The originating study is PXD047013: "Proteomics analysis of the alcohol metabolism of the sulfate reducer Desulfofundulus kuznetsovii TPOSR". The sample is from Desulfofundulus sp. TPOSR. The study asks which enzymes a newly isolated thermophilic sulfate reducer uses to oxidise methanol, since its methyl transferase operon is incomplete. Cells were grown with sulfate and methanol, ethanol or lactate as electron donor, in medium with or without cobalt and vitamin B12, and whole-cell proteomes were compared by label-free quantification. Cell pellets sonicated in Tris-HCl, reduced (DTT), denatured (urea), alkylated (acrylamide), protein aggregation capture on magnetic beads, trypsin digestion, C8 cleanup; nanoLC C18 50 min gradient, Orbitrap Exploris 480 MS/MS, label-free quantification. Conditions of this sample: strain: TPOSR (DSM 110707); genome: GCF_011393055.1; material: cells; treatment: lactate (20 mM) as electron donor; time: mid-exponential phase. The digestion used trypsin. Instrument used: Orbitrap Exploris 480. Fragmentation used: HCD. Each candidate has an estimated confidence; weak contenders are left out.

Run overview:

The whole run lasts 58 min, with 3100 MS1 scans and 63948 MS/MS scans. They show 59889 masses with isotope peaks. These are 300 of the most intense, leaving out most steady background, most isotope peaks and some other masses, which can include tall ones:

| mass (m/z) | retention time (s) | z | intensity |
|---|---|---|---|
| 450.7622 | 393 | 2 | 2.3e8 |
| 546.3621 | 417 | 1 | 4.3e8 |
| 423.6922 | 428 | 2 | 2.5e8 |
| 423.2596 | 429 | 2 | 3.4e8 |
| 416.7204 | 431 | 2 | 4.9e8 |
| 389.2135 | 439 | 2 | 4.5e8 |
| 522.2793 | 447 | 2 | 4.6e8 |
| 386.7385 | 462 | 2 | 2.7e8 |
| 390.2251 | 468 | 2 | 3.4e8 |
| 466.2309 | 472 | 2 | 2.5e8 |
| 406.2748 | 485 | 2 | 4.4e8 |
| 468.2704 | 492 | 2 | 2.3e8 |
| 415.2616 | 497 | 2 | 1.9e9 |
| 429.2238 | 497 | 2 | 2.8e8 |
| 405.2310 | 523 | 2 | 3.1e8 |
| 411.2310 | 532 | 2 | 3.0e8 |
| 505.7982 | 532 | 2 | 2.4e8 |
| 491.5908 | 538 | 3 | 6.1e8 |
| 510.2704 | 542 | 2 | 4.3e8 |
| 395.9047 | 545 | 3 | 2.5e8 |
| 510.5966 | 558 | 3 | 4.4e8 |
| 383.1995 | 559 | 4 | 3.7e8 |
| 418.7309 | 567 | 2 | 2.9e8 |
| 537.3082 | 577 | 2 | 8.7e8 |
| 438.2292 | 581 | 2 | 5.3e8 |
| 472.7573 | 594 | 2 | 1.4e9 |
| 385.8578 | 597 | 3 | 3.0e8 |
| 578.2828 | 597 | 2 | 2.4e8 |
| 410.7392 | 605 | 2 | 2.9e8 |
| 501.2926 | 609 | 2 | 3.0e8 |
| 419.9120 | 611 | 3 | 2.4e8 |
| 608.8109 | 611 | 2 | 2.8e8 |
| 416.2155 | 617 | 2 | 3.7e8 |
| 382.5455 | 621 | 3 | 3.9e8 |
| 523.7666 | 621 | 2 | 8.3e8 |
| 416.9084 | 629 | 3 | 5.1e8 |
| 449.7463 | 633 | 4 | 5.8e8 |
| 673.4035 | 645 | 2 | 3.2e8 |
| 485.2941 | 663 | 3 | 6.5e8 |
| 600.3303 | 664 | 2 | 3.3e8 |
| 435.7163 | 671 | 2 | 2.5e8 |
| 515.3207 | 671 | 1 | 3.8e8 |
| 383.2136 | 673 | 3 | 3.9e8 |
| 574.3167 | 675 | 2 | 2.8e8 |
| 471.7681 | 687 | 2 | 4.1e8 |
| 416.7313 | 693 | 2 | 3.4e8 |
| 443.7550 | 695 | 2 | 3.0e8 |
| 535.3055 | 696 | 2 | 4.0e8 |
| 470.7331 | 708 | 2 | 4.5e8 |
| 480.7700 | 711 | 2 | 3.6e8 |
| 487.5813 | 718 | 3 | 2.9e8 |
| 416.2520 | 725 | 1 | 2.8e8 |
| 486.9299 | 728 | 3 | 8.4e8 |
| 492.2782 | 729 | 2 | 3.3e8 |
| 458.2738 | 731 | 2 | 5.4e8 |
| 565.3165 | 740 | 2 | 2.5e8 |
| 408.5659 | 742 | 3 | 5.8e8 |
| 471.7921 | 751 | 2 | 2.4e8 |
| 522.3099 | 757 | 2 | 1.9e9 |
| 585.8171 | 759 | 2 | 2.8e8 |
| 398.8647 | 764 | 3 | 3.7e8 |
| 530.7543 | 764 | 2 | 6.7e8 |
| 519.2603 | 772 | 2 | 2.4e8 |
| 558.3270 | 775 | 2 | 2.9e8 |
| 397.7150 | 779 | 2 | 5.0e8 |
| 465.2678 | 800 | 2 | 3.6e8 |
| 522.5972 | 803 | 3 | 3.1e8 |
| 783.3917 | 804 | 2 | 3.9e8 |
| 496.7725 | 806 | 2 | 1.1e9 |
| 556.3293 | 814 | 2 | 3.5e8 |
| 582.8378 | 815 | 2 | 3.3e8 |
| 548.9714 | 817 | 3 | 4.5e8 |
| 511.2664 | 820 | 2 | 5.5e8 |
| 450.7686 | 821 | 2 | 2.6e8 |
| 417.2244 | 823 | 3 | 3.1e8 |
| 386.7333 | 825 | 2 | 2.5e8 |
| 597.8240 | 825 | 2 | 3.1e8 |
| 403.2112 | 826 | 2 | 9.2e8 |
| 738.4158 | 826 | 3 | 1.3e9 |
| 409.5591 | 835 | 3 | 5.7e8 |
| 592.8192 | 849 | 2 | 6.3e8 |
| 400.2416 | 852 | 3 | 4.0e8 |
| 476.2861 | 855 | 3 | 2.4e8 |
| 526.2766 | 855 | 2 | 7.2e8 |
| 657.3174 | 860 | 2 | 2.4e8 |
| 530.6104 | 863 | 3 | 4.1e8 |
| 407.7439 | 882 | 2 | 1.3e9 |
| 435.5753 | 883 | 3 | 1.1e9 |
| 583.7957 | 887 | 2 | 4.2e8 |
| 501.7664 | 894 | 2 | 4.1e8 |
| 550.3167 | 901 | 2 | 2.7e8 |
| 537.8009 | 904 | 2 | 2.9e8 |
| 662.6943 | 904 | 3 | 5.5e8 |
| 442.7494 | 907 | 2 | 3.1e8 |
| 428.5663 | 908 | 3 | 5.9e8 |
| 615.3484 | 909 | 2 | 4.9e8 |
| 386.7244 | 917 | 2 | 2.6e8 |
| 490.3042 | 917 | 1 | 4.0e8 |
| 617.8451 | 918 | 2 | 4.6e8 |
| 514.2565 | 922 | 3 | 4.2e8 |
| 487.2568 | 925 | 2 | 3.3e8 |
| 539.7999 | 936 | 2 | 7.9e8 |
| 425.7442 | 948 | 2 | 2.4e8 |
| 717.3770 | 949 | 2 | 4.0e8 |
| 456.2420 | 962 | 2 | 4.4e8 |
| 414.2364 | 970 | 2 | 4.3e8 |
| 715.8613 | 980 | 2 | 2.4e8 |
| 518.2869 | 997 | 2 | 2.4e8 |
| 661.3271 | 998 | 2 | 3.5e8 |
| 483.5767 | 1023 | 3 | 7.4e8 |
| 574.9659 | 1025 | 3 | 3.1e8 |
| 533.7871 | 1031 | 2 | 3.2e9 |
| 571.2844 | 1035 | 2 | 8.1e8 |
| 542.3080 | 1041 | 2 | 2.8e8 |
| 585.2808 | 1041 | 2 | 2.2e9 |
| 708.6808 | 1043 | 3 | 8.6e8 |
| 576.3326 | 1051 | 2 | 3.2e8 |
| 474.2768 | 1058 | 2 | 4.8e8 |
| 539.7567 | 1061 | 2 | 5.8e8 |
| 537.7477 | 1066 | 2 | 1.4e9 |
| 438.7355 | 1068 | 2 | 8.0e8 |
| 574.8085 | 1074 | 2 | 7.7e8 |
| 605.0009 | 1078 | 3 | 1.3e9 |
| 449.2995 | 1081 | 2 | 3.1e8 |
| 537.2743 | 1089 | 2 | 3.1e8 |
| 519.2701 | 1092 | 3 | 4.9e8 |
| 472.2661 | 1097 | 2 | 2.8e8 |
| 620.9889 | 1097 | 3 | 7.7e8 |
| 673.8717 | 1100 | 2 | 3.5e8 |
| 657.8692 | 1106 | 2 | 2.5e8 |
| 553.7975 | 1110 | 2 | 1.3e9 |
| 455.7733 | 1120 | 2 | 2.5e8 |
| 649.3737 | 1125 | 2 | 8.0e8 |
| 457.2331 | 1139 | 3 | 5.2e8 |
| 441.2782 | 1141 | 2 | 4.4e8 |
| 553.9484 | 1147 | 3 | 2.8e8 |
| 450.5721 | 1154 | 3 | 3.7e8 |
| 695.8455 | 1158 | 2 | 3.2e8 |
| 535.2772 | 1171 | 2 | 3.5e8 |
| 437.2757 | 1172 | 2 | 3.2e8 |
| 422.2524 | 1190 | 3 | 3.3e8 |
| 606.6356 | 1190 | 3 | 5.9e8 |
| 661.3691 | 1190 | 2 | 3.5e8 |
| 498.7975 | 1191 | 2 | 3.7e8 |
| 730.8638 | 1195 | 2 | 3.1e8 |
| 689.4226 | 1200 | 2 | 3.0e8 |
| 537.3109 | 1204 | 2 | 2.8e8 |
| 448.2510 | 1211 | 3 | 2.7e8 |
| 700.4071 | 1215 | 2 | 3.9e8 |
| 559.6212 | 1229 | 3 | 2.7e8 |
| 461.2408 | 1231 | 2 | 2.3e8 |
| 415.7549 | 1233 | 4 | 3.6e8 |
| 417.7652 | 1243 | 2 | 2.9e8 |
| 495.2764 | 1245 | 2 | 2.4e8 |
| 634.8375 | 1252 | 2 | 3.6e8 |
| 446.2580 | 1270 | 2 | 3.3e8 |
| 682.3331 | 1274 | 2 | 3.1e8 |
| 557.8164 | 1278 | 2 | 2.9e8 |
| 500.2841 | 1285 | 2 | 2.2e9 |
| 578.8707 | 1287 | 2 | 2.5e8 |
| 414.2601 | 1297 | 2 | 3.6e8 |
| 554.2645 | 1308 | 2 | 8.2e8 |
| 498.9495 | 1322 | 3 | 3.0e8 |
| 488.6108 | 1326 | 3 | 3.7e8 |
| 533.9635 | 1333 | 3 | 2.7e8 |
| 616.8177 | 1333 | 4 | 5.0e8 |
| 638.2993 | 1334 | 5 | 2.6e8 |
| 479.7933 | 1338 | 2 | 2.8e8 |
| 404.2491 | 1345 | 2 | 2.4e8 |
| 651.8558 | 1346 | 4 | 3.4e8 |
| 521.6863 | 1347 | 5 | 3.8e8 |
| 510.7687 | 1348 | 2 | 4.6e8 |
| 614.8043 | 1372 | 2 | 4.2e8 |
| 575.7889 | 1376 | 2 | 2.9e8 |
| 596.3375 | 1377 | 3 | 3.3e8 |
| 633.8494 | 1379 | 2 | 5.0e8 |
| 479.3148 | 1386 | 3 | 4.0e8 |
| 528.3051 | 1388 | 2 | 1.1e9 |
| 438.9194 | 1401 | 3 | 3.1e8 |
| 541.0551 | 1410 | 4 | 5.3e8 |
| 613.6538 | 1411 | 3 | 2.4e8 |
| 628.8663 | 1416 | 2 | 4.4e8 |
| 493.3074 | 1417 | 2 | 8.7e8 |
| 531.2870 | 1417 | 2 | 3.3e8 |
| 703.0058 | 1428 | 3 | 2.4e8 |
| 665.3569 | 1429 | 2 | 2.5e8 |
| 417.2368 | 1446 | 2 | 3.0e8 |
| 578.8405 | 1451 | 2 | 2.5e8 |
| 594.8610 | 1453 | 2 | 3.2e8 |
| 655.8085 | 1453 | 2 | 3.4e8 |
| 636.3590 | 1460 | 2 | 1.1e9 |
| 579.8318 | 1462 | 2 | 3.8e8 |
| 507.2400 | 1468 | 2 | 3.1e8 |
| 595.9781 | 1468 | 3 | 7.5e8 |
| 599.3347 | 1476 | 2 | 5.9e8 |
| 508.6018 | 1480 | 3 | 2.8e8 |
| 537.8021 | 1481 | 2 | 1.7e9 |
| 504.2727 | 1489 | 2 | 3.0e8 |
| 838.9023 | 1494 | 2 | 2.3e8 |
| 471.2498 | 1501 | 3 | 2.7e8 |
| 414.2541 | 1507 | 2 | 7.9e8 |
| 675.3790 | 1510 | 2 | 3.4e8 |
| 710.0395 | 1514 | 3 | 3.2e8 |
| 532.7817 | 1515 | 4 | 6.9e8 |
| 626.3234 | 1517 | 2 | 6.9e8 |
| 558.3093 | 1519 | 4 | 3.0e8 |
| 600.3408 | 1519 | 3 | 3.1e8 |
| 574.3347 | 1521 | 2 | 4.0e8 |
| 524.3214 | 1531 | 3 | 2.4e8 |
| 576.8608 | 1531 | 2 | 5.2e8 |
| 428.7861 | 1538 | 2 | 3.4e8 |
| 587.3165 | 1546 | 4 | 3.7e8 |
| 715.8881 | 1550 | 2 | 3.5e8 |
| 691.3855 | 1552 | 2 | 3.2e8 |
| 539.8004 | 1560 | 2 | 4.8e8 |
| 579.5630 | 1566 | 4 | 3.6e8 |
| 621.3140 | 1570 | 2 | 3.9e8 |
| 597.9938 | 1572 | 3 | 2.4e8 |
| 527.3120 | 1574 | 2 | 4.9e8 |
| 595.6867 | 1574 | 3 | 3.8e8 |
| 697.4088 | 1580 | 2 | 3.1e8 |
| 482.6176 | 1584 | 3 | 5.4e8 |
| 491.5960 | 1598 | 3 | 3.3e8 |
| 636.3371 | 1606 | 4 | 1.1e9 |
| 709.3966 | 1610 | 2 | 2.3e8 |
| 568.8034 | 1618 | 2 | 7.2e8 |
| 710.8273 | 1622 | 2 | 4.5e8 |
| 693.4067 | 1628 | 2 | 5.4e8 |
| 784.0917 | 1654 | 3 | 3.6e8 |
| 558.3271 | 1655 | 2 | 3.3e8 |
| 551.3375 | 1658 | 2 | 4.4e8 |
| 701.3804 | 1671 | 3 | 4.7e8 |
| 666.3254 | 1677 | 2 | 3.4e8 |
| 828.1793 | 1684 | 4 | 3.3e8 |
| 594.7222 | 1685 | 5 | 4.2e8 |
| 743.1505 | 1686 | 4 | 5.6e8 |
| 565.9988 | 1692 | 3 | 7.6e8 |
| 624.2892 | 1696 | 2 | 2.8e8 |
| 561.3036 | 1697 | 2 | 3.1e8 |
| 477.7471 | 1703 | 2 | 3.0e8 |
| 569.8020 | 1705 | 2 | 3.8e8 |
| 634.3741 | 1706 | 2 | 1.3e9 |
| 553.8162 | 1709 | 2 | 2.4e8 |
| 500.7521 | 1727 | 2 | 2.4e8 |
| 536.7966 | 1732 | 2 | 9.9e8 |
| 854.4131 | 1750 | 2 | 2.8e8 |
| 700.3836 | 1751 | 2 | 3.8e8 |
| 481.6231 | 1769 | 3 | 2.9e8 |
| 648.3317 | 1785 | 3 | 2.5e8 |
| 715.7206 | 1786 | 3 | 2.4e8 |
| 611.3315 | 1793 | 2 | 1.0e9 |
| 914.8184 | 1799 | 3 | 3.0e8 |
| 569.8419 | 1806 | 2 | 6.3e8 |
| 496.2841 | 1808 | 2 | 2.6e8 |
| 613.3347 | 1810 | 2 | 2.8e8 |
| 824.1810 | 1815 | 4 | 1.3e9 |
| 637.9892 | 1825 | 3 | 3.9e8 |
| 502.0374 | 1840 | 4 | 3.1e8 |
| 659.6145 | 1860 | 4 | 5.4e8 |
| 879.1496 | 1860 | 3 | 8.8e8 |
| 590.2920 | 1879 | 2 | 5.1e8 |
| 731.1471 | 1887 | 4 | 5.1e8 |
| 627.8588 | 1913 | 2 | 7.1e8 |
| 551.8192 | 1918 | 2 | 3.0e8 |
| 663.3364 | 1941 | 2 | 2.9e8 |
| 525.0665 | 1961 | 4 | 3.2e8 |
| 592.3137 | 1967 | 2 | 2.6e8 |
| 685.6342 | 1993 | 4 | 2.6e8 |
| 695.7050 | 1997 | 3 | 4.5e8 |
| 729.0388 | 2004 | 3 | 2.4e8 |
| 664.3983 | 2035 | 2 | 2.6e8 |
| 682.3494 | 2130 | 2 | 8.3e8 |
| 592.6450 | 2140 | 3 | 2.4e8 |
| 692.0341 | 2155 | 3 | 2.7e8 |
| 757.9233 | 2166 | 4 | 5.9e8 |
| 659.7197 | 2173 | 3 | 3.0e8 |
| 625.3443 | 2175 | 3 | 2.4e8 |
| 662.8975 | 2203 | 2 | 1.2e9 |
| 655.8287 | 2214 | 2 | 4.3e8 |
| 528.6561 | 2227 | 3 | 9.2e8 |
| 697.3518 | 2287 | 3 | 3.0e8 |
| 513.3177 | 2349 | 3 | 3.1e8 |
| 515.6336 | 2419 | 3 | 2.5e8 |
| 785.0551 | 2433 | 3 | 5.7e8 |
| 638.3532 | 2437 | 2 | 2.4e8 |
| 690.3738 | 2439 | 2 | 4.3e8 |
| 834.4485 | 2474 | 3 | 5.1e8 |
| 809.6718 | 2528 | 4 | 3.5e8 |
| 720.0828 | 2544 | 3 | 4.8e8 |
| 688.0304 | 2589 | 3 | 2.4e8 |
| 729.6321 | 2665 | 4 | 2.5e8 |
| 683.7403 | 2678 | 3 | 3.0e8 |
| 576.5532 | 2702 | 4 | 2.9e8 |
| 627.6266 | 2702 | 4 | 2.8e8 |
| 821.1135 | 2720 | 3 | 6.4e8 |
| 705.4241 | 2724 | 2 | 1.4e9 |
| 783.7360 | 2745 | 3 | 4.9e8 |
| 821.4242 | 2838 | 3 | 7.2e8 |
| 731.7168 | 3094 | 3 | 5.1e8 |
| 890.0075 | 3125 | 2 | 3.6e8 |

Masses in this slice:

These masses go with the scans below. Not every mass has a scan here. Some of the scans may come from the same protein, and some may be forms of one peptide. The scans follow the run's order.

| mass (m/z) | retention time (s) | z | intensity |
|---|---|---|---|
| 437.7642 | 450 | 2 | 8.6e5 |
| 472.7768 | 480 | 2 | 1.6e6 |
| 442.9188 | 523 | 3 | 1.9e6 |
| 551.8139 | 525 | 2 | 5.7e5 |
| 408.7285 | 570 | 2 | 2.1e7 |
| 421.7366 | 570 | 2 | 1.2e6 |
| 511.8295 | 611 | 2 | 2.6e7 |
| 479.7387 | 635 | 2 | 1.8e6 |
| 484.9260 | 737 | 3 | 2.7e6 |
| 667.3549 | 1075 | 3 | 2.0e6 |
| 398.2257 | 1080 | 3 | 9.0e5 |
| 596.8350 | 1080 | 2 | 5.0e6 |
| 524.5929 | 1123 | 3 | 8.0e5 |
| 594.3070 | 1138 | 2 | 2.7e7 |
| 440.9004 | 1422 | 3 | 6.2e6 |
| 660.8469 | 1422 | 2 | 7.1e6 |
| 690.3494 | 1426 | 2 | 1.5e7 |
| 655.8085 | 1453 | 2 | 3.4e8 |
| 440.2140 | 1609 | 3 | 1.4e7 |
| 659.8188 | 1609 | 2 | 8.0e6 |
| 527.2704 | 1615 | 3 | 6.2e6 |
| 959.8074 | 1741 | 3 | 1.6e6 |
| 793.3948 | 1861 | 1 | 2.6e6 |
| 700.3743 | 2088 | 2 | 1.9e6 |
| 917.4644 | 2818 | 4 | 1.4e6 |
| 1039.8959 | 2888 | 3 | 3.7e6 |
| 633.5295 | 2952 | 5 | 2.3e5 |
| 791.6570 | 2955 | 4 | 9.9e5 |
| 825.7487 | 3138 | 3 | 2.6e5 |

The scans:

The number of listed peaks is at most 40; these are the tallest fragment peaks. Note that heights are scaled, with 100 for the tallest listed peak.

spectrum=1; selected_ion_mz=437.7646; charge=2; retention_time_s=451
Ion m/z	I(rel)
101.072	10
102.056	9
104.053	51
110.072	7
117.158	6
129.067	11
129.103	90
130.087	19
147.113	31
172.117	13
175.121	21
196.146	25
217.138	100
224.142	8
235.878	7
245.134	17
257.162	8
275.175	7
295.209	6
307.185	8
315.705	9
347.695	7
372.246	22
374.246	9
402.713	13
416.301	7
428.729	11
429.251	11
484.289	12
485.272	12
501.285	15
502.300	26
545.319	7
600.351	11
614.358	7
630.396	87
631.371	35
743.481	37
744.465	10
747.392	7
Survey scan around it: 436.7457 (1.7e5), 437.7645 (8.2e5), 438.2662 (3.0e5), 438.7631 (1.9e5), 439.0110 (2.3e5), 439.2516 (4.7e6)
Leading candidate: MLKQVQK
Conf.: 0.99
Labelled peaks:
- 147.113: y1
- 275.175: y2
- 374.246: y3
- 502.300: y4
- 630.396: y5
- 315.705: y5++
- 743.481: y6
- 372.246: y6++
- 245.134: b2
- 501.285: b4
- 600.351: b5
- 129.103: y1-H2O
- 130.087: y1-NH3
- 257.162: y2-H2O
- 484.289: y4-H2O
- 485.272: y4-NH3
- 307.185: y5-NH3++
- 217.138: a2
- 429.251: prec-NH3++
- 101.072: imm Q
- 104.053: imm M

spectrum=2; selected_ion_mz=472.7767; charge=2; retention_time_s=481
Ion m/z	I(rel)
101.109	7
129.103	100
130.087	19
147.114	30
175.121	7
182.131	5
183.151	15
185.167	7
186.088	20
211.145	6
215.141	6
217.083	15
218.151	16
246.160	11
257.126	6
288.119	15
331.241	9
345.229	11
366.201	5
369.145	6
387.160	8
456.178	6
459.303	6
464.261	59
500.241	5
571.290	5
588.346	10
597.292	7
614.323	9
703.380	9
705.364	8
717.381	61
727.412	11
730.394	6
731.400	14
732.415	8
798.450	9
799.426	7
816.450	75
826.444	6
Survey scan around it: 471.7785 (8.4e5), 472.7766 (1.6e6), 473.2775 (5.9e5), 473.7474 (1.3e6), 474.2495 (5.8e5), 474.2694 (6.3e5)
Leading candidate: KVEEQLAK
Conf.: 0.99
Labelled peaks:
- 147.114: y1
- 218.151: y2
- 331.241: y3
- 459.303: y4
- 588.346: y5
- 717.381: y6
- 816.450: y7
- 614.323: b5
- 727.412: b6
- 798.450: b7
- 129.103: y1-H2O
- 130.087: y1-NH3
- 799.426: y7-NH3
- 211.145: b2-NH3
- 597.292: b5-NH3
- 101.109: a1
- 464.261: prec-NH3++
- 500.241: internal EEQL

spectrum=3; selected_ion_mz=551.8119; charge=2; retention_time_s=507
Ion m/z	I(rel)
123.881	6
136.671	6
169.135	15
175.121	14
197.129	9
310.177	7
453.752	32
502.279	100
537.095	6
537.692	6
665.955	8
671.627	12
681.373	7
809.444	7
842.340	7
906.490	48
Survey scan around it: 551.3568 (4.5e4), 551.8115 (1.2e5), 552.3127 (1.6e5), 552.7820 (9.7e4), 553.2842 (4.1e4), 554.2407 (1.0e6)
Leading candidate: VPPQAAHGVAR
Conf.: 0.99
Labelled peaks:
- 175.121: y1
- 681.373: y7
- 809.444: y8
- 906.490: y9
- 453.752: y9++
- 502.279: y10++
- 197.129: b2
- 169.135: a2

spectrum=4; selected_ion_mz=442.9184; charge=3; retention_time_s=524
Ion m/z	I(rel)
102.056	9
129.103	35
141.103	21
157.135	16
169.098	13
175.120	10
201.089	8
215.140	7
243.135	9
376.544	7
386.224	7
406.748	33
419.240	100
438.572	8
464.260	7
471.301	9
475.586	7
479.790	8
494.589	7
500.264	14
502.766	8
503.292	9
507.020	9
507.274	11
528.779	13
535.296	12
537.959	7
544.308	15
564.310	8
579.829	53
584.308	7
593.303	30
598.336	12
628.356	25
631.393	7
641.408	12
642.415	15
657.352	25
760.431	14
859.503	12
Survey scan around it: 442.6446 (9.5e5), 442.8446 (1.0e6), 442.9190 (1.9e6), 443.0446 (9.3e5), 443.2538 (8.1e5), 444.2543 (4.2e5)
Leading candidate: APAEVVEKEKAR
Conf.: 0.99
Labelled peaks:
- 175.120: y1
- 503.292: y4
- 631.393: y5
- 760.431: y6
- 859.503: y7
- 479.790: y8++
- 544.308: y9++
- 579.829: y10++
- 628.356: y11++
- 419.240: y11+++
- 169.098: b2
- 535.296: y9-H2O++
- 141.103: a2
- 102.056: imm E

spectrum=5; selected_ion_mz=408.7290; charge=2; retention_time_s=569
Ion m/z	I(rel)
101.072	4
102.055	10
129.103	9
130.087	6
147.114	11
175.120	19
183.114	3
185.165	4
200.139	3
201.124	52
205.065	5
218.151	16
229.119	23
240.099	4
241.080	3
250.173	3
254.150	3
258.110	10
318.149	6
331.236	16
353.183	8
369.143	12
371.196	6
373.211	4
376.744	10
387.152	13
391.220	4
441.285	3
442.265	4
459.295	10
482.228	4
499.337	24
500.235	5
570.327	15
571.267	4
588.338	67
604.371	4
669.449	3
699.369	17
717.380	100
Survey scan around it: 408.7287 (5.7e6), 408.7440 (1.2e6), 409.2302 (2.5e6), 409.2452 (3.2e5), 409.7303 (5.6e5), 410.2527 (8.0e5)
Relative to scan 2, the neutral mass is about 128.10 Da lighter. The peaks in common include scan 2's y1, y2, y3, y4, y5 and y6.
Leading candidate: VEEQLAK
Conf.: 0.99
Labelled peaks:
- 147.114: y1
- 218.151: y2
- 331.236: y3
- 459.295: y4
- 588.338: y5
- 717.380: y6
- 229.119: b2
- 129.103: y1-H2O
- 130.087: y1-NH3
- 200.139: y2-H2O
- 441.285: y4-H2O
- 442.265: y4-NH3
- 570.327: y5-H2O
- 699.369: y6-H2O
- 201.124: a2
- 240.099: internal EQ-H2O
- 258.110: internal EQ
- 353.183: internal EQL-H2O
- 369.143: internal EEQ-H2O
- 371.196: internal EQL
- 387.152: internal EEQ
- 500.235: internal EEQL
- 101.072: imm Q
- 102.055: imm E

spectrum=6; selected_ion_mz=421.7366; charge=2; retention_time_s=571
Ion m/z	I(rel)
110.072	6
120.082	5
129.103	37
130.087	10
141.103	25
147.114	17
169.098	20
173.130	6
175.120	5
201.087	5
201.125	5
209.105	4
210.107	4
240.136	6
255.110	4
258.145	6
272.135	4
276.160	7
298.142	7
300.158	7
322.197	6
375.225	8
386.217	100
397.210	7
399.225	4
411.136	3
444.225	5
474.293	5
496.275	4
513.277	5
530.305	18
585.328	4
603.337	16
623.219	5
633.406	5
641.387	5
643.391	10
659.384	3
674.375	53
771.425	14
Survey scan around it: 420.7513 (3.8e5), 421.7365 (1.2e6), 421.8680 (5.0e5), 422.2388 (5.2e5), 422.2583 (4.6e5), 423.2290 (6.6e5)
Relative to scan 4, this peptide measures about 484.27 Da lighter. The peaks in common include scan 4's b2. Moved by the same mass, divided by the ion's charge: scan 4's y5 to 147.114 (y1 here), y6 to 276.160 (y2 here), y7 to 375.225 (y3 here), y11++ to 386.217 (y7++ here).
Leading candidate: APAEVVEK
Conf.: 0.99
Labelled peaks:
- 147.114: y1
- 276.160: y2
- 375.225: y3
- 474.293: y4
- 603.337: y5
- 674.375: y6
- 771.425: y7
- 386.217: y7++
- 169.098: b2
- 240.136: b3
- 129.103: y1-H2O
- 130.087: y1-NH3
- 258.145: y2-H2O
- 585.328: y5-H2O
- 141.103: a2
- 201.087: internal AE
- 298.142: internal PAE
- 300.158: internal AEV
- 397.210: internal PAEV
- 399.225: internal AEVV
- 496.275: internal PAEVV

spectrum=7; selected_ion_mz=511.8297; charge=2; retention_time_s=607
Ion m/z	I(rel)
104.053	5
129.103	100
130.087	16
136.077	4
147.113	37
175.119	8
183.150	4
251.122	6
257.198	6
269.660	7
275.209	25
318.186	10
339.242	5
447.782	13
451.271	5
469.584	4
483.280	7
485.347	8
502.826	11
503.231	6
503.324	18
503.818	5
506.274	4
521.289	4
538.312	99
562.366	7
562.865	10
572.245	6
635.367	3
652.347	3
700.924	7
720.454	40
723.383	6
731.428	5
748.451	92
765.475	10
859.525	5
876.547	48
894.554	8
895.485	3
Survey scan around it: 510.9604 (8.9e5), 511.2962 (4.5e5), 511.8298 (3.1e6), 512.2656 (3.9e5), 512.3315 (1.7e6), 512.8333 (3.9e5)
Leading candidate: RLGPNPLKK
Conf.: 0.99
Labelled peaks:
- 147.113: y1
- 275.209: y2
- 485.347: y4
- 538.312: b5
- 269.660: b5++
- 635.367: b6
- 318.186: b6++
- 748.451: b7
- 876.547: b8
- 129.103: y1-H2O
- 130.087: y1-NH3
- 257.198: y2-H2O
- 521.289: b5-NH3
- 731.428: b7-NH3
- 859.525: b8-NH3
- 720.454: a7
- 502.826: prec-H2O++
- 339.242: internal PLK

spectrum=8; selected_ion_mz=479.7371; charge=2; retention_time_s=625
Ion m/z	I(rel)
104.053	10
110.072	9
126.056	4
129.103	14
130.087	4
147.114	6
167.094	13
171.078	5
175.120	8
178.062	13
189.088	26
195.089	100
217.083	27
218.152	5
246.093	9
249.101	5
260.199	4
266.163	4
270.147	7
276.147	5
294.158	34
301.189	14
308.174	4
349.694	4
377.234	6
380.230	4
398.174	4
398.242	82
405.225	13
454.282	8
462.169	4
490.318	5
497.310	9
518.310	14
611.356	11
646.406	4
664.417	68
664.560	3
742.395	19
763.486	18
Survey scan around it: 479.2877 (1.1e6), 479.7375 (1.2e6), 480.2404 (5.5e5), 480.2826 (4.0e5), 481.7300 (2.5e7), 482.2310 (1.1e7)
Leading candidate: SEMNVPPGK
Conf.: 0.99
Labelled peaks:
- 147.114: y1
- 301.189: y3
- 398.242: y4
- 497.310: y5
- 611.356: y6
- 742.395: y7
- 217.083: b2
- 462.169: b4
- 129.103: y1-H2O
- 130.087: y1-NH3
- 380.230: y4-H2O
- 189.088: a2
- 104.053: imm M

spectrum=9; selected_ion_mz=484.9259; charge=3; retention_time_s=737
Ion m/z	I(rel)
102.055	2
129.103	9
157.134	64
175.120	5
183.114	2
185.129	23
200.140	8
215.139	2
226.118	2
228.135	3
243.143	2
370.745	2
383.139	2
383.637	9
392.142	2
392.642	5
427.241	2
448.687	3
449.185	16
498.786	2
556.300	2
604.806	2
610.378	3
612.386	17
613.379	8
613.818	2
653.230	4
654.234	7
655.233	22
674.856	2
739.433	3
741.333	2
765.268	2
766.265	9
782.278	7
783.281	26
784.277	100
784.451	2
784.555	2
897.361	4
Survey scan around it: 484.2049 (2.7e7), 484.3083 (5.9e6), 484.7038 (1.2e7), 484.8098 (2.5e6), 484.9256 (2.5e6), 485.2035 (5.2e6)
Leading candidate: NLNDGTVEGIRHK
Conf.: 0.90
Labelled peaks:
- 610.378: y5
- 739.433: y6
- 498.786: y9++
- 556.300: y10++
- 228.135: b2
- 129.103: y1-H2O
- 604.806: y11-NH3++
- 200.140: a2
- 102.055: imm E

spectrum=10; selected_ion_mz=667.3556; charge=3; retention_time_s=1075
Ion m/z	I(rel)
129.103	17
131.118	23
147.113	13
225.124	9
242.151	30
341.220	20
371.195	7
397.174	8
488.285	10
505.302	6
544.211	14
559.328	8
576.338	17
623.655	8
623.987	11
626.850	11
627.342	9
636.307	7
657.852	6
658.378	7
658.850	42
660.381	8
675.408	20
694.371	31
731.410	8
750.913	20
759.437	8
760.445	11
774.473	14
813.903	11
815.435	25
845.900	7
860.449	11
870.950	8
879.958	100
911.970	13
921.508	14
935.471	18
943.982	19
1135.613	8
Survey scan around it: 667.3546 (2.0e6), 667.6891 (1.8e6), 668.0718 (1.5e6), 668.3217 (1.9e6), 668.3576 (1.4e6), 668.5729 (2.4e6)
Leading candidate: LQEELGNRTVEATAGGGAVK
Conf.: 0.99
Labelled peaks:
- 147.113: y1
- 488.285: y6
- 559.328: y7
- 731.410: y9
- 860.449: y10
- 694.371: y15++
- 750.913: y16++
- 815.435: y17++
- 879.958: y18++
- 943.982: y19++
- 242.151: b2
- 371.195: b3
- 813.903: b16++
- 129.103: y1-H2O
- 870.950: y18-H2O++
- 935.471: y19-NH3++
- 225.124: b2-NH3
Likely interfering peptide: QADVM(ox)VVAGTVTK (2+), giving y5 505.302, y6 576.338, y7 675.408, y8 774.473, y9 921.508, y11 1135.613

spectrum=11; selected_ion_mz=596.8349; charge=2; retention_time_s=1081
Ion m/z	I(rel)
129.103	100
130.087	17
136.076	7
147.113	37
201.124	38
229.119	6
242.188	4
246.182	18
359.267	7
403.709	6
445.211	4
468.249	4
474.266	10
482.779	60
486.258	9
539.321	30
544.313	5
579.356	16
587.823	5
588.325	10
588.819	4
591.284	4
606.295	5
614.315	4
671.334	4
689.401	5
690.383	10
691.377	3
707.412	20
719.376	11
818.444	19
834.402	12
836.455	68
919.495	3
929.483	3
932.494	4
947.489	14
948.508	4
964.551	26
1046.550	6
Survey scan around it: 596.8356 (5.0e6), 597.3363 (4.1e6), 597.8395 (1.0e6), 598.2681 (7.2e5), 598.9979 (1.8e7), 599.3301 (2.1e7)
Leading candidate: DLKEQGYLVK
Conf.: 0.99
Labelled peaks:
- 147.113: y1
- 246.182: y2
- 359.267: y3
- 579.356: y5
- 707.412: y6
- 836.455: y7
- 964.551: y8
- 482.779: y8++
- 539.321: y9++
- 229.119: b2
- 486.258: b4
- 614.315: b5
- 671.334: b6
- 834.402: b7
- 947.489: b8
- 1046.550: b9
- 129.103: y1-H2O
- 130.087: y1-NH3
- 690.383: y6-NH3
- 818.444: y7-H2O
- 474.266: y8-NH3++
- 468.249: b4-H2O
- 929.483: b8-H2O
- 201.124: a2
- 919.495: a8
- 587.823: prec-H2O++
- 588.325: prec-NH3++
- 242.188: internal LK
- 136.076: imm Y

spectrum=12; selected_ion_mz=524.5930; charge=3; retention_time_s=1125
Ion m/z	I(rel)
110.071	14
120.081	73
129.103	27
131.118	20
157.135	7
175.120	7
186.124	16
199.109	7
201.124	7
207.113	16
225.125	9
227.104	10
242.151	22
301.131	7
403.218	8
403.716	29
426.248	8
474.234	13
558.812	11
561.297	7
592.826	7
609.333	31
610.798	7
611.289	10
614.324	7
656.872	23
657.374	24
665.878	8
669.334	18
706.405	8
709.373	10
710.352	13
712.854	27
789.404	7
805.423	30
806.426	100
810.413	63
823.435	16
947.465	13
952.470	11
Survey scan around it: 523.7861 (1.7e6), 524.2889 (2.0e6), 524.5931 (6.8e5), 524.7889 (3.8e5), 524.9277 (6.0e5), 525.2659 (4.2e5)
Leading candidate: FSVQYHPEASPGPR
Conf.: 0.85
Labelled peaks:
- 175.120: y1
- 426.248: y4
- 810.413: y8
- 947.465: y9
- 474.234: y9++
- 669.334: y12++
- 712.854: y13++
- 610.798: y11-H2O++
- 611.289: y11-NH3++
- 207.113: a2
- 110.071: imm H
- 120.081: imm F

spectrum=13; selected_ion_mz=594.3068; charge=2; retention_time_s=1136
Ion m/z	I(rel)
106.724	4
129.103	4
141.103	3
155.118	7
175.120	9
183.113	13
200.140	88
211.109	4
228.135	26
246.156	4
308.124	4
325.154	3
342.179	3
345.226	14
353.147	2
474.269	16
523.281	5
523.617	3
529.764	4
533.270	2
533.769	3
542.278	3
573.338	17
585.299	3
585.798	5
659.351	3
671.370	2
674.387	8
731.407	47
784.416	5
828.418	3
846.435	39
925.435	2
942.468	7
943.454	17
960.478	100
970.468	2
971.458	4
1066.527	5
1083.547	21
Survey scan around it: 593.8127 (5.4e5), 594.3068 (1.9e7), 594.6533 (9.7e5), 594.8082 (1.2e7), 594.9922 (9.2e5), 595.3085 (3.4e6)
Compared with scan 9, the neutral mass is about 265.16 Da lighter. Shared peaks include scan 9's b2. Moved by the same mass: that scan's y5 to 345.226 (y3 here), y6 to 474.269 (y4 here).
Leading candidate: NLNDGTVEGIR
Conf.: 0.99
Labelled peaks:
- 175.120: y1
- 345.226: y3
- 474.269: y4
- 573.338: y5
- 674.387: y6
- 731.407: y7
- 846.435: y8
- 960.478: y9
- 228.135: b2
- 342.179: b3
- 828.418: y8-H2O
- 942.468: y9-H2O
- 943.454: y9-NH3
- 211.109: b2-NH3
- 325.154: b3-NH3
- 200.140: a2
- 585.299: prec-H2O++
- 585.798: prec-NH3++

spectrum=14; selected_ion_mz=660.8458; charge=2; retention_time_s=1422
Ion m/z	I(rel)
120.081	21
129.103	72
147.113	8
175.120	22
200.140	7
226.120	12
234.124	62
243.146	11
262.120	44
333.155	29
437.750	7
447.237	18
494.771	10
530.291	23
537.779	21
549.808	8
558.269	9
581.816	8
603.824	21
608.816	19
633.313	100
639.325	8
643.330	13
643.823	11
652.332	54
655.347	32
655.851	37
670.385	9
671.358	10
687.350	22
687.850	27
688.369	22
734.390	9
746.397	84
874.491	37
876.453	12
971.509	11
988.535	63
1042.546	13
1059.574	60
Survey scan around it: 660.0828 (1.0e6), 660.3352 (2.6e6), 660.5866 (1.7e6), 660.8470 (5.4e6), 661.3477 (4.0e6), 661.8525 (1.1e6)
Leading candidate: NFANKIWNASR
Conf.: 0.99
Labelled peaks:
- 175.120: y1
- 447.237: y4
- 633.313: y5
- 746.397: y6
- 874.491: y7
- 437.750: y7++
- 988.535: y8
- 494.771: y8++
- 1059.574: y9
- 530.291: y9++
- 603.824: y10++
- 262.120: b2
- 333.155: b3
- 971.509: y8-NH3
- 1042.546: y9-NH3
- 558.269: b5-NH3
- 671.358: b6-NH3
- 234.124: a2
- 652.332: prec-NH3++
- 243.146: internal NK
- 120.081: imm F

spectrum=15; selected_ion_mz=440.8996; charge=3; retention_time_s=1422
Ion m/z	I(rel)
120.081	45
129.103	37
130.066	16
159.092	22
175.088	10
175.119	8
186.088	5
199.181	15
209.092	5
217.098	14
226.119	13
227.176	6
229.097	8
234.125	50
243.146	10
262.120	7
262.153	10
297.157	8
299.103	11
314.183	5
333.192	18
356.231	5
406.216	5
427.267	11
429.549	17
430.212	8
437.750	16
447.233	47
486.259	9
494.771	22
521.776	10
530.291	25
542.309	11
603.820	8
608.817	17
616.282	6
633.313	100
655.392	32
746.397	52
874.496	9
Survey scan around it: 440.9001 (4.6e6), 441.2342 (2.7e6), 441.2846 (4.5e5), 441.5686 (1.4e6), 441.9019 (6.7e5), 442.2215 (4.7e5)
Same neutral mass as scan 14, in a different charge state and at about the same time. Recurring here: that scan's y4, y5, y6, y7, y7++, y8++, y9++ and y10++.
Leading candidate: NFANKIWNASR
Conf.: 0.99
Labelled peaks:
- 175.119: y1
- 262.153: y2
- 333.192: y3
- 447.233: y4
- 633.313: y5
- 746.397: y6
- 874.496: y7
- 437.750: y7++
- 494.771: y8++
- 530.291: y9++
- 603.820: y10++
- 262.120: b2
- 616.282: y5-NH3
- 486.259: y8-NH3++
- 521.776: y9-NH3++
- 234.125: a2
- 186.088: internal AN
- 243.146: internal NK
- 314.183: internal ANK
- 356.231: internal NKI
- 427.267: internal ANKI
- 542.309: internal NKIW
- 120.081: imm F
- 159.092: imm W

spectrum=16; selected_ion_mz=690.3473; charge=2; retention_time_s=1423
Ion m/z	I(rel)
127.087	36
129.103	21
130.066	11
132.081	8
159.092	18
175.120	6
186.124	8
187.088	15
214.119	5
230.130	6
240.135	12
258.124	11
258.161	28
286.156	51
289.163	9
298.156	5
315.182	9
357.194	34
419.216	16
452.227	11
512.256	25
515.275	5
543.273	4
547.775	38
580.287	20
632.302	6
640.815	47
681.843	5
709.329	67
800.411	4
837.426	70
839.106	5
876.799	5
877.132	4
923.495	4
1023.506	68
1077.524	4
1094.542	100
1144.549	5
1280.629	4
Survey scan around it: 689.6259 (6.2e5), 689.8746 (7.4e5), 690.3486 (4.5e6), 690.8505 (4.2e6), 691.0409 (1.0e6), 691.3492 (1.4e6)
Leading candidate: VWAWKEQYGGR
Conf.: 0.99
Labelled peaks:
- 175.120: y1
- 289.163: y3
- 452.227: y4
- 580.287: y5
- 709.329: y6
- 837.426: y7
- 419.216: y7++
- 1023.506: y8
- 512.256: y8++
- 1094.542: y9
- 547.775: y9++
- 1280.629: y10
- 640.815: y10++
- 286.156: b2
- 357.194: b3
- 543.273: b4
- 800.411: b6
- 1077.524: y9-NH3
- 632.302: y10-NH3++
- 258.161: a2
- 515.275: a4
- 681.843: prec-NH3++
- 230.130: internal WA-CO
- 258.124: internal WA
- 315.182: internal WK
- 159.092: imm W

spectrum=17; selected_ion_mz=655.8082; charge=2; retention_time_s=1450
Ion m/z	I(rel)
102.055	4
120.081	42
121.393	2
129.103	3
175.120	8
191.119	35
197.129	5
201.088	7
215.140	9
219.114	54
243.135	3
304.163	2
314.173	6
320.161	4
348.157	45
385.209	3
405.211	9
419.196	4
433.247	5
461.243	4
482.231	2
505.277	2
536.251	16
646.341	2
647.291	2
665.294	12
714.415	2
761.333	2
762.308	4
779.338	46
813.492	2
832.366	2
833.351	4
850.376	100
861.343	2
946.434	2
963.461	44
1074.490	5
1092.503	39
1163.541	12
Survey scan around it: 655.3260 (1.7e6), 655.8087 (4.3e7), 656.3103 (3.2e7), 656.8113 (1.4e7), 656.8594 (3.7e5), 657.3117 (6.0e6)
Leading candidate: FAEIANEMTER
Conf.: 0.99
Labelled peaks:
- 175.120: y1
- 304.163: y2
- 405.211: y3
- 536.251: y4
- 665.294: y5
- 779.338: y6
- 850.376: y7
- 963.461: y8
- 482.231: y8++
- 1092.503: y9
- 1163.541: y10
- 219.114: b2
- 348.157: b3
- 461.243: b4
- 761.333: y6-H2O
- 762.308: y6-NH3
- 832.366: y7-H2O
- 833.351: y7-NH3
- 946.434: y8-NH3
- 1074.490: y9-H2O
- 191.119: a2
- 320.161: a3
- 433.247: a4
- 647.291: prec-NH3++
- 201.088: internal AE
- 215.140: internal EI-CO
- 243.135: internal EI
- 314.173: internal AEI
- 385.209: internal AEIA
- 102.055: imm E
- 120.081: imm F

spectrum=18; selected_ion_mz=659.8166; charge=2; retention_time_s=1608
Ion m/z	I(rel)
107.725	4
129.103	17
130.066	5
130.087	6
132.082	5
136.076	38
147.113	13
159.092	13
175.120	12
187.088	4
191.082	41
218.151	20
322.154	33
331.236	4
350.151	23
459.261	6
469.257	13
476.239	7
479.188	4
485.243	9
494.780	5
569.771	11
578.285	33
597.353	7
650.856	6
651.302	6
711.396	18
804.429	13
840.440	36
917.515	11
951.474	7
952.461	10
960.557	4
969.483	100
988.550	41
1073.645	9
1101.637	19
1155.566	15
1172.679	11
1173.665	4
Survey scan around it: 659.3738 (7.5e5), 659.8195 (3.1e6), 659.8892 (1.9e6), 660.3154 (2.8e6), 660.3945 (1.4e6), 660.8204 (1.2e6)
Leading candidate: YWEENKFFR
Conf.: 0.99
Labelled peaks:
- 175.120: y1
- 469.257: y3
- 597.353: y4
- 711.396: y5
- 840.440: y6
- 969.483: y7
- 485.243: y7++
- 1155.566: y8
- 578.285: y8++
- 350.151: b2
- 951.474: y7-H2O
- 952.461: y7-NH3
- 476.239: y7-H2O++
- 569.771: y8-NH3++
- 322.154: a2
- 651.302: prec-NH3++
- 136.076: imm Y
- 159.092: imm W
Likely interfering peptide: IREIYELAIAK (2+), giving y1 147.113, y2 218.151, y3 331.236, b6 804.429, b7 917.515, b8 988.550, b9 1101.637, b10 1172.679

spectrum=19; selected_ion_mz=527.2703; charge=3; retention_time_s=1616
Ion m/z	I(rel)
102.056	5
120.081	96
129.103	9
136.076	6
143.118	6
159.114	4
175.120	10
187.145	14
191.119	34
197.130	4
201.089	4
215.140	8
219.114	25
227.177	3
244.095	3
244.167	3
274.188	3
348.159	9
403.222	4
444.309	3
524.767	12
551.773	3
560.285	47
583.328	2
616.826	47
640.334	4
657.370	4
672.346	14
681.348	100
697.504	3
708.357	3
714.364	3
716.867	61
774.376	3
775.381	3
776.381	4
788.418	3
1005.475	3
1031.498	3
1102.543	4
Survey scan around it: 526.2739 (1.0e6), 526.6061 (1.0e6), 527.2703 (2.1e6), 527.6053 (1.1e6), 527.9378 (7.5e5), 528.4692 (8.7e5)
Relative to scan 17, the neutral mass is about 269.19 Da heavier. Recurring here: that scan's b2, b3 and y1. Moved by the same mass, divided by the ion's charge: scan 17's y8++ to 616.826 (y10++ here).
Leading candidate: FAEIANEMTERIR
Conf.: 0.99
Labelled peaks:
- 175.120: y1
- 444.309: y3
- 403.222: y6++
- 524.767: y8++
- 560.285: y9++
- 616.826: y10++
- 681.348: y11++
- 716.867: y12++
- 219.114: b2
- 348.159: b3
- 657.370: y5-NH3
- 788.418: y6-NH3
- 1031.498: y8-NH3
- 1102.543: y9-NH3
- 551.773: y9-NH3++
- 672.346: y11-H2O++
- 708.357: y12-NH3++
- 191.119: a2
- 201.089: internal AE
- 244.095: internal NE
- 102.056: imm E
- 120.081: imm F

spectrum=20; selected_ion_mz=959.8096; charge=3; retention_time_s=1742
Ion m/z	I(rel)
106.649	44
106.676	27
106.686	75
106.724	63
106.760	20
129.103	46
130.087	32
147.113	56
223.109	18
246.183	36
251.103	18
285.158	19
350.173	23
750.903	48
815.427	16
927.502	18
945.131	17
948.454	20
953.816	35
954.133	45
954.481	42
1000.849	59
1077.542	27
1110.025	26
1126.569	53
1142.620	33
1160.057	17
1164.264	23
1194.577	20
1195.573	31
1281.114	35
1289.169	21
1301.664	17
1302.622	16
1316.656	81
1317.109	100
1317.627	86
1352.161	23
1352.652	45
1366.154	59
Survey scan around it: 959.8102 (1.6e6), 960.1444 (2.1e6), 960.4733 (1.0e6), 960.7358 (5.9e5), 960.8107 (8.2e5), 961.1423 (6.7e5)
Compared with scan 10, this peptide measures about 877.36 Da heavier. Shared peaks include scan 10's y1, y16++ and y17++.
Leading candidate: MQAEMMRLQEELGNRTVEATAGGGAVK
Conf.: 0.90
Labelled peaks:
- 147.113: y1
- 246.183: y2
- 750.903: y16++
- 815.427: y17++
- 1160.057: b20++
- 1195.573: b21++
- 1281.114: b24++
- 1366.154: b26++
- 129.103: y1-H2O
- 130.087: y1-NH3
- 953.816: prec-H2O+++
- 954.133: prec-NH3+++
- 285.158: internal LGN

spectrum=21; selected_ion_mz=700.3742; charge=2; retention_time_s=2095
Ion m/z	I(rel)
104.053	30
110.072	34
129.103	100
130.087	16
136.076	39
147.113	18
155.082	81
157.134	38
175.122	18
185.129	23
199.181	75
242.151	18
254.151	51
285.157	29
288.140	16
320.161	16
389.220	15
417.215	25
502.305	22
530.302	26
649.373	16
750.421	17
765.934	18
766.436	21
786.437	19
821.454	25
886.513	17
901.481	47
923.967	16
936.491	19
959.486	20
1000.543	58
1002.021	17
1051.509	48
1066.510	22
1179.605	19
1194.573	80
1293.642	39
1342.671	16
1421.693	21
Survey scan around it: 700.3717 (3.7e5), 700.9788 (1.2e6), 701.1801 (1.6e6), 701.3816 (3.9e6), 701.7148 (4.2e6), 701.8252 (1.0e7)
Leading candidate: none found

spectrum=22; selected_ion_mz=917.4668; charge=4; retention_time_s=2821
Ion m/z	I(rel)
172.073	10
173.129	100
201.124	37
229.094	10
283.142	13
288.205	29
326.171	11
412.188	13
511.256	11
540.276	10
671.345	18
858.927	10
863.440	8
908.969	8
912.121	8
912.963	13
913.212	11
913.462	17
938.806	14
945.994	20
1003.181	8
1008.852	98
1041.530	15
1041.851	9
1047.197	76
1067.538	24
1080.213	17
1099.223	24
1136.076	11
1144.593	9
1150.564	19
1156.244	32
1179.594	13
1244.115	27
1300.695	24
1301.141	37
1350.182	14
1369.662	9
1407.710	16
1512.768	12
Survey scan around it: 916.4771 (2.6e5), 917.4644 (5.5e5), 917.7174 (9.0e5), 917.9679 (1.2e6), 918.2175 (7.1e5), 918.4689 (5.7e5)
Leading candidate: SLGNGVDPIDVIESHGADSLRFMLVTGNTPGNDLR
Conf.: 0.90
Labelled peaks:
- 288.205: y2
- 671.345: y6
- 945.994: y17++
- 1136.076: y21++
- 1179.594: y22++
- 1244.115: y23++
- 1350.182: y25++
- 1407.710: y26++
- 938.806: y26+++
- 1512.768: y28++
- 1008.852: y28+++
- 1047.197: y29+++
- 1080.213: y30+++
- 1099.223: y31+++
- 1156.244: y33+++
- 201.124: b2
- 1067.538: b11
- 412.188: b5-NH3
- 511.256: b6-NH3
- 173.129: a2
- 912.963: prec-H2O++++
- 913.212: prec-NH3++++
- 172.073: internal GN
- 229.094: internal GNG
- 326.171: internal DPI
- 913.462: prec-NH3++++ isotope

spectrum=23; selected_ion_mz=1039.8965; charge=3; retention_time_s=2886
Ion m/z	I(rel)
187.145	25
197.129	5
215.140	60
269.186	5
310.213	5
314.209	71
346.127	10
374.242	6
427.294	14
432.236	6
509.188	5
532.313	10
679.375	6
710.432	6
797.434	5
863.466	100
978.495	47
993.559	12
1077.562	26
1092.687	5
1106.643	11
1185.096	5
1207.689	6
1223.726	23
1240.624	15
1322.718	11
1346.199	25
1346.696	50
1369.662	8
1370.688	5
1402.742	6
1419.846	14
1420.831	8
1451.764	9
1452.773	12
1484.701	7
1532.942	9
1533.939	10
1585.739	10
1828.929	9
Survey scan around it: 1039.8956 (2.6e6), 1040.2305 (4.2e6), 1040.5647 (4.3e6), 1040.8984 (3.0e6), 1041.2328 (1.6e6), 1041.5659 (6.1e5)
Leading candidate: TLVLPLLGREM(ox)PVIAD(me)EYVDPSFGTGAVK
Conf.: 0.15
Other candidates: TLVLPLLGR(me)EM(ox)PVIADEYVDPSFGTGAVK 0.10; TLVLPLLGRE(me)M(ox)PVIADEYVDPSFGTGAVK 0.05
The fragments leave the site open.
Labelled peaks under the best match:
- 374.242: y4
- 532.313: y6
- 679.375: y7
- 863.466: y9
- 432.236: y9++
- 978.495: y10
- 1077.562: y11
- 1240.624: y12
- 1369.662: y13
- 1346.199: y25++
- 1402.742: y26++
- 215.140: b2
- 314.209: b3
- 427.294: b4
- 1092.687: b10
- 197.129: b2-H2O
- 187.145: a2
- 310.213: internal VLP
- 1346.696: y25++ isotope

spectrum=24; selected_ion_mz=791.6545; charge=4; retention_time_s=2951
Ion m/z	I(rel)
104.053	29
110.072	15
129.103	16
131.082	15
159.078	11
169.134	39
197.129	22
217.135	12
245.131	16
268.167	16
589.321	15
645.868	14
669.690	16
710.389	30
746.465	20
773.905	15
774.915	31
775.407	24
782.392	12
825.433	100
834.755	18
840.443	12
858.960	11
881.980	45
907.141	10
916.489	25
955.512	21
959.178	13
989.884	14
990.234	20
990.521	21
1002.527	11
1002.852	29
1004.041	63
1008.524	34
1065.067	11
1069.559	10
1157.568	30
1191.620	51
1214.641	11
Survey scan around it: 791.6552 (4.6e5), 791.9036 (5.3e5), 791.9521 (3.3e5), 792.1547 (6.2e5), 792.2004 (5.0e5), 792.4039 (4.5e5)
Leading candidate: GTMELLHPFMPFITEEIWQRLPHQGR
Conf.: 0.90
Labelled peaks:
- 589.321: y9++
- 645.868: y10++
- 710.389: y11++
- 774.915: y12++
- 825.433: y13++
- 881.980: y14++
- 955.512: y15++
- 1004.041: y16++
- 669.690: y16+++
- 1069.559: y17++
- 1191.620: y19++
- 840.443: y20+++
- 1002.527: y24+++
- 159.078: b2
- 782.392: b7
- 1157.568: b10
- 131.082: a2
- 217.135: internal PF-CO
- 245.131: internal PF
- 104.053: imm M
- 110.072: imm H

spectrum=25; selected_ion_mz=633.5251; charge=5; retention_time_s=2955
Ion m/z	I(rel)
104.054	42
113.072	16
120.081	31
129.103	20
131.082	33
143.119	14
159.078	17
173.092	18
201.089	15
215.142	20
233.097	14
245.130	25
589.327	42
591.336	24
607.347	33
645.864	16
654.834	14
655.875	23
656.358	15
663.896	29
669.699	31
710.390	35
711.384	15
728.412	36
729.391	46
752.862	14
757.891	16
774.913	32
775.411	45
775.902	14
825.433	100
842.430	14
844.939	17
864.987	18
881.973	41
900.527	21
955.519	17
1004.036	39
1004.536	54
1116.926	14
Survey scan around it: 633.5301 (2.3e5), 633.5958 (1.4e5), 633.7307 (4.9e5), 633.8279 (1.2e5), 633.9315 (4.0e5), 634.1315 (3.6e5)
Same neutral mass as scan 24, at another charge and at about the same time. Shared peaks include that scan's y10++, y11++, y12++, y13++, y14++, y15++, y16++ and y16+++.
Leading candidate: GTMELLHPFMPFITEEIWQRLPHQGR
Conf.: 0.90
Labelled peaks:
- 589.327: y9++
- 645.864: y10++
- 710.390: y11++
- 774.913: y12++
- 825.433: y13++
- 881.973: y14++
- 955.519: y15++
- 1004.036: y16++
- 669.699: y16+++
- 159.078: b2
- 757.891: b13++
- 131.082: a2
- 215.142: internal IT
- 233.097: internal TM
- 245.130: internal PF
- 104.054: imm M
- 120.081: imm F
- 775.411: y12++ isotope
- 1004.536: y16++ isotope

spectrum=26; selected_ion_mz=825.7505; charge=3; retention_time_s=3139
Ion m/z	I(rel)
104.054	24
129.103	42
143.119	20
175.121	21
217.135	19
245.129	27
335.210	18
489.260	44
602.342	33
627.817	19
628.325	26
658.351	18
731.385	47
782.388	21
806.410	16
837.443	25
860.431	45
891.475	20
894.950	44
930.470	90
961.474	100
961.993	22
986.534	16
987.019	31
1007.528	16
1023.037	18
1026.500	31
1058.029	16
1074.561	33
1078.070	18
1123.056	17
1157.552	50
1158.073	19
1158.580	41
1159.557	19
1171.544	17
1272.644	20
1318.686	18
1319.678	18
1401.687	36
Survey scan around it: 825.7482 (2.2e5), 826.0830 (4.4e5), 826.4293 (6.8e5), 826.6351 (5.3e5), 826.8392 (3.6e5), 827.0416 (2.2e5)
Leading candidate: GTMELLHPFMPFITEEIWQR
Conf.: 0.99
Labelled peaks:
- 175.121: y1
- 489.260: y3
- 245.129: y3++
- 602.342: y4
- 731.385: y5
- 860.431: y6
- 961.474: y7
- 1074.561: y8
- 1318.686: y10
- 782.388: b7
- 1026.500: b9
- 1157.552: b10
- 1401.687: b12
- 104.054: imm M
- 1319.678: y10 isotope

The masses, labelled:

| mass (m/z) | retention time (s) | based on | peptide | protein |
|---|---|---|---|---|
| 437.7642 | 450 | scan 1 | MLKQVQK | Nucleoid-associated protein SAMN02745219_02096 (A0A1M6HTV7) |
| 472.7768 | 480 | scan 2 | KVEEQLAK | valS |
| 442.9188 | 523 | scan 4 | APAEVVEKEKAR | valS |
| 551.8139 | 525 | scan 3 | VPPQAAHGVAR | valS |
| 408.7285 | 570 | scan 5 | VEEQLAK | valS |
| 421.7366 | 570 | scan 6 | APAEVVEK | valS |
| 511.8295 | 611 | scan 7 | RLGPNPLKK | F420-non-reducing hydrogenase subunit D (A0A1M6DMG7) |
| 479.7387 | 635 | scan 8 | SEMNVPPGK | valS |
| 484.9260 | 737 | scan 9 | NLNDGTVEGIRHK | carA |
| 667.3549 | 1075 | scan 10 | LQEELGNRTVEATAGGGAVK | Nucleoid-associated protein SAMN02745219_02096 (A0A1M6HTV7) |
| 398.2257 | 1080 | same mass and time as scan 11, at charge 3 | DLKEQGYLVK | a variant or close relative of valS |
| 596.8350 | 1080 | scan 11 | DLKEQGYLVK | a variant or close relative of valS |
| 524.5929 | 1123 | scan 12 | FSVQYHPEASPGPR | carA |
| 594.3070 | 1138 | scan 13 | NLNDGTVEGIR | carA |
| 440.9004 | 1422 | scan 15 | NFANKIWNASR | valS |
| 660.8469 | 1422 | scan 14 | NFANKIWNASR | valS |
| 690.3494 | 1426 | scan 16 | VWAWKEQYGGR | valS |
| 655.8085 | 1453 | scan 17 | FAEIANEMTER | F420-non-reducing hydrogenase subunit D (A0A1M6DMG7) |
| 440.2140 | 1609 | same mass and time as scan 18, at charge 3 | YWEENKFFR | valS |
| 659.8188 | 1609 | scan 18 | YWEENKFFR | valS |
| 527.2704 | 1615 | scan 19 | FAEIANEMTERIR | F420-non-reducing hydrogenase subunit D (A0A1M6DMG7) |
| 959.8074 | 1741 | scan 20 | MQAEMMRLQEELGNRTVEATAGGGAVK | Nucleoid-associated protein SAMN02745219_02096 (A0A1M6HTV7) |
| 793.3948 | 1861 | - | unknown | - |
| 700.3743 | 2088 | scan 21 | unknown | - |
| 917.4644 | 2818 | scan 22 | SLGNGVDPIDVIESHGADSLRFMLVTGNTPGNDLR | valS |
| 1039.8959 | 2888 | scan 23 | TLVLPLLGREM(ox)PVIAD(me)EYVDPSFGTGAVK (only a guess) | valS, if the peptide is right |
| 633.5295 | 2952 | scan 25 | GTMELLHPFMPFITEEIWQRLPHQGR | valS |
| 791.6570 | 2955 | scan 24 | GTMELLHPFMPFITEEIWQRLPHQGR | valS |
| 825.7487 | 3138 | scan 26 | GTMELLHPFMPFITEEIWQR | valS |

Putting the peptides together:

- Scans 1, 10 and 20: 3 peptides of Nucleoid-associated protein SAMN02745219_02096 (SAMN02745219_02096, A0A1M6HTV7, Desulfofundulus thermosubterraneus). These scans cover residues 9-42 of its 105 residues.
- Scans 2, 3, 4, 5, 6, 8, 11, 14, 15, 16, 18, 22, 24, 25 and 26: 13 peptides of Valine--tRNA ligase (valS, A0A1M6FKP0, Desulfofundulus thermosubterraneus) or of its close relatives. Scan 23 may belong here too.
- Scans 7, 17 and 19: 3 peptides of F420-non-reducing hydrogenase subunit D (SAMN02745219_00966, A0A1M6DMG7, Desulfofundulus thermosubterraneus). These scans cover residues 89-110 of its 123 residues.
- Scans 9, 12 and 13: 3 peptides of Carbamoyl phosphate synthase small chain (carA, A0A1M6BSX3, Desulfofundulus thermosubterraneus). These scans cover residues 312-324 and 329-342 of its 358 residues.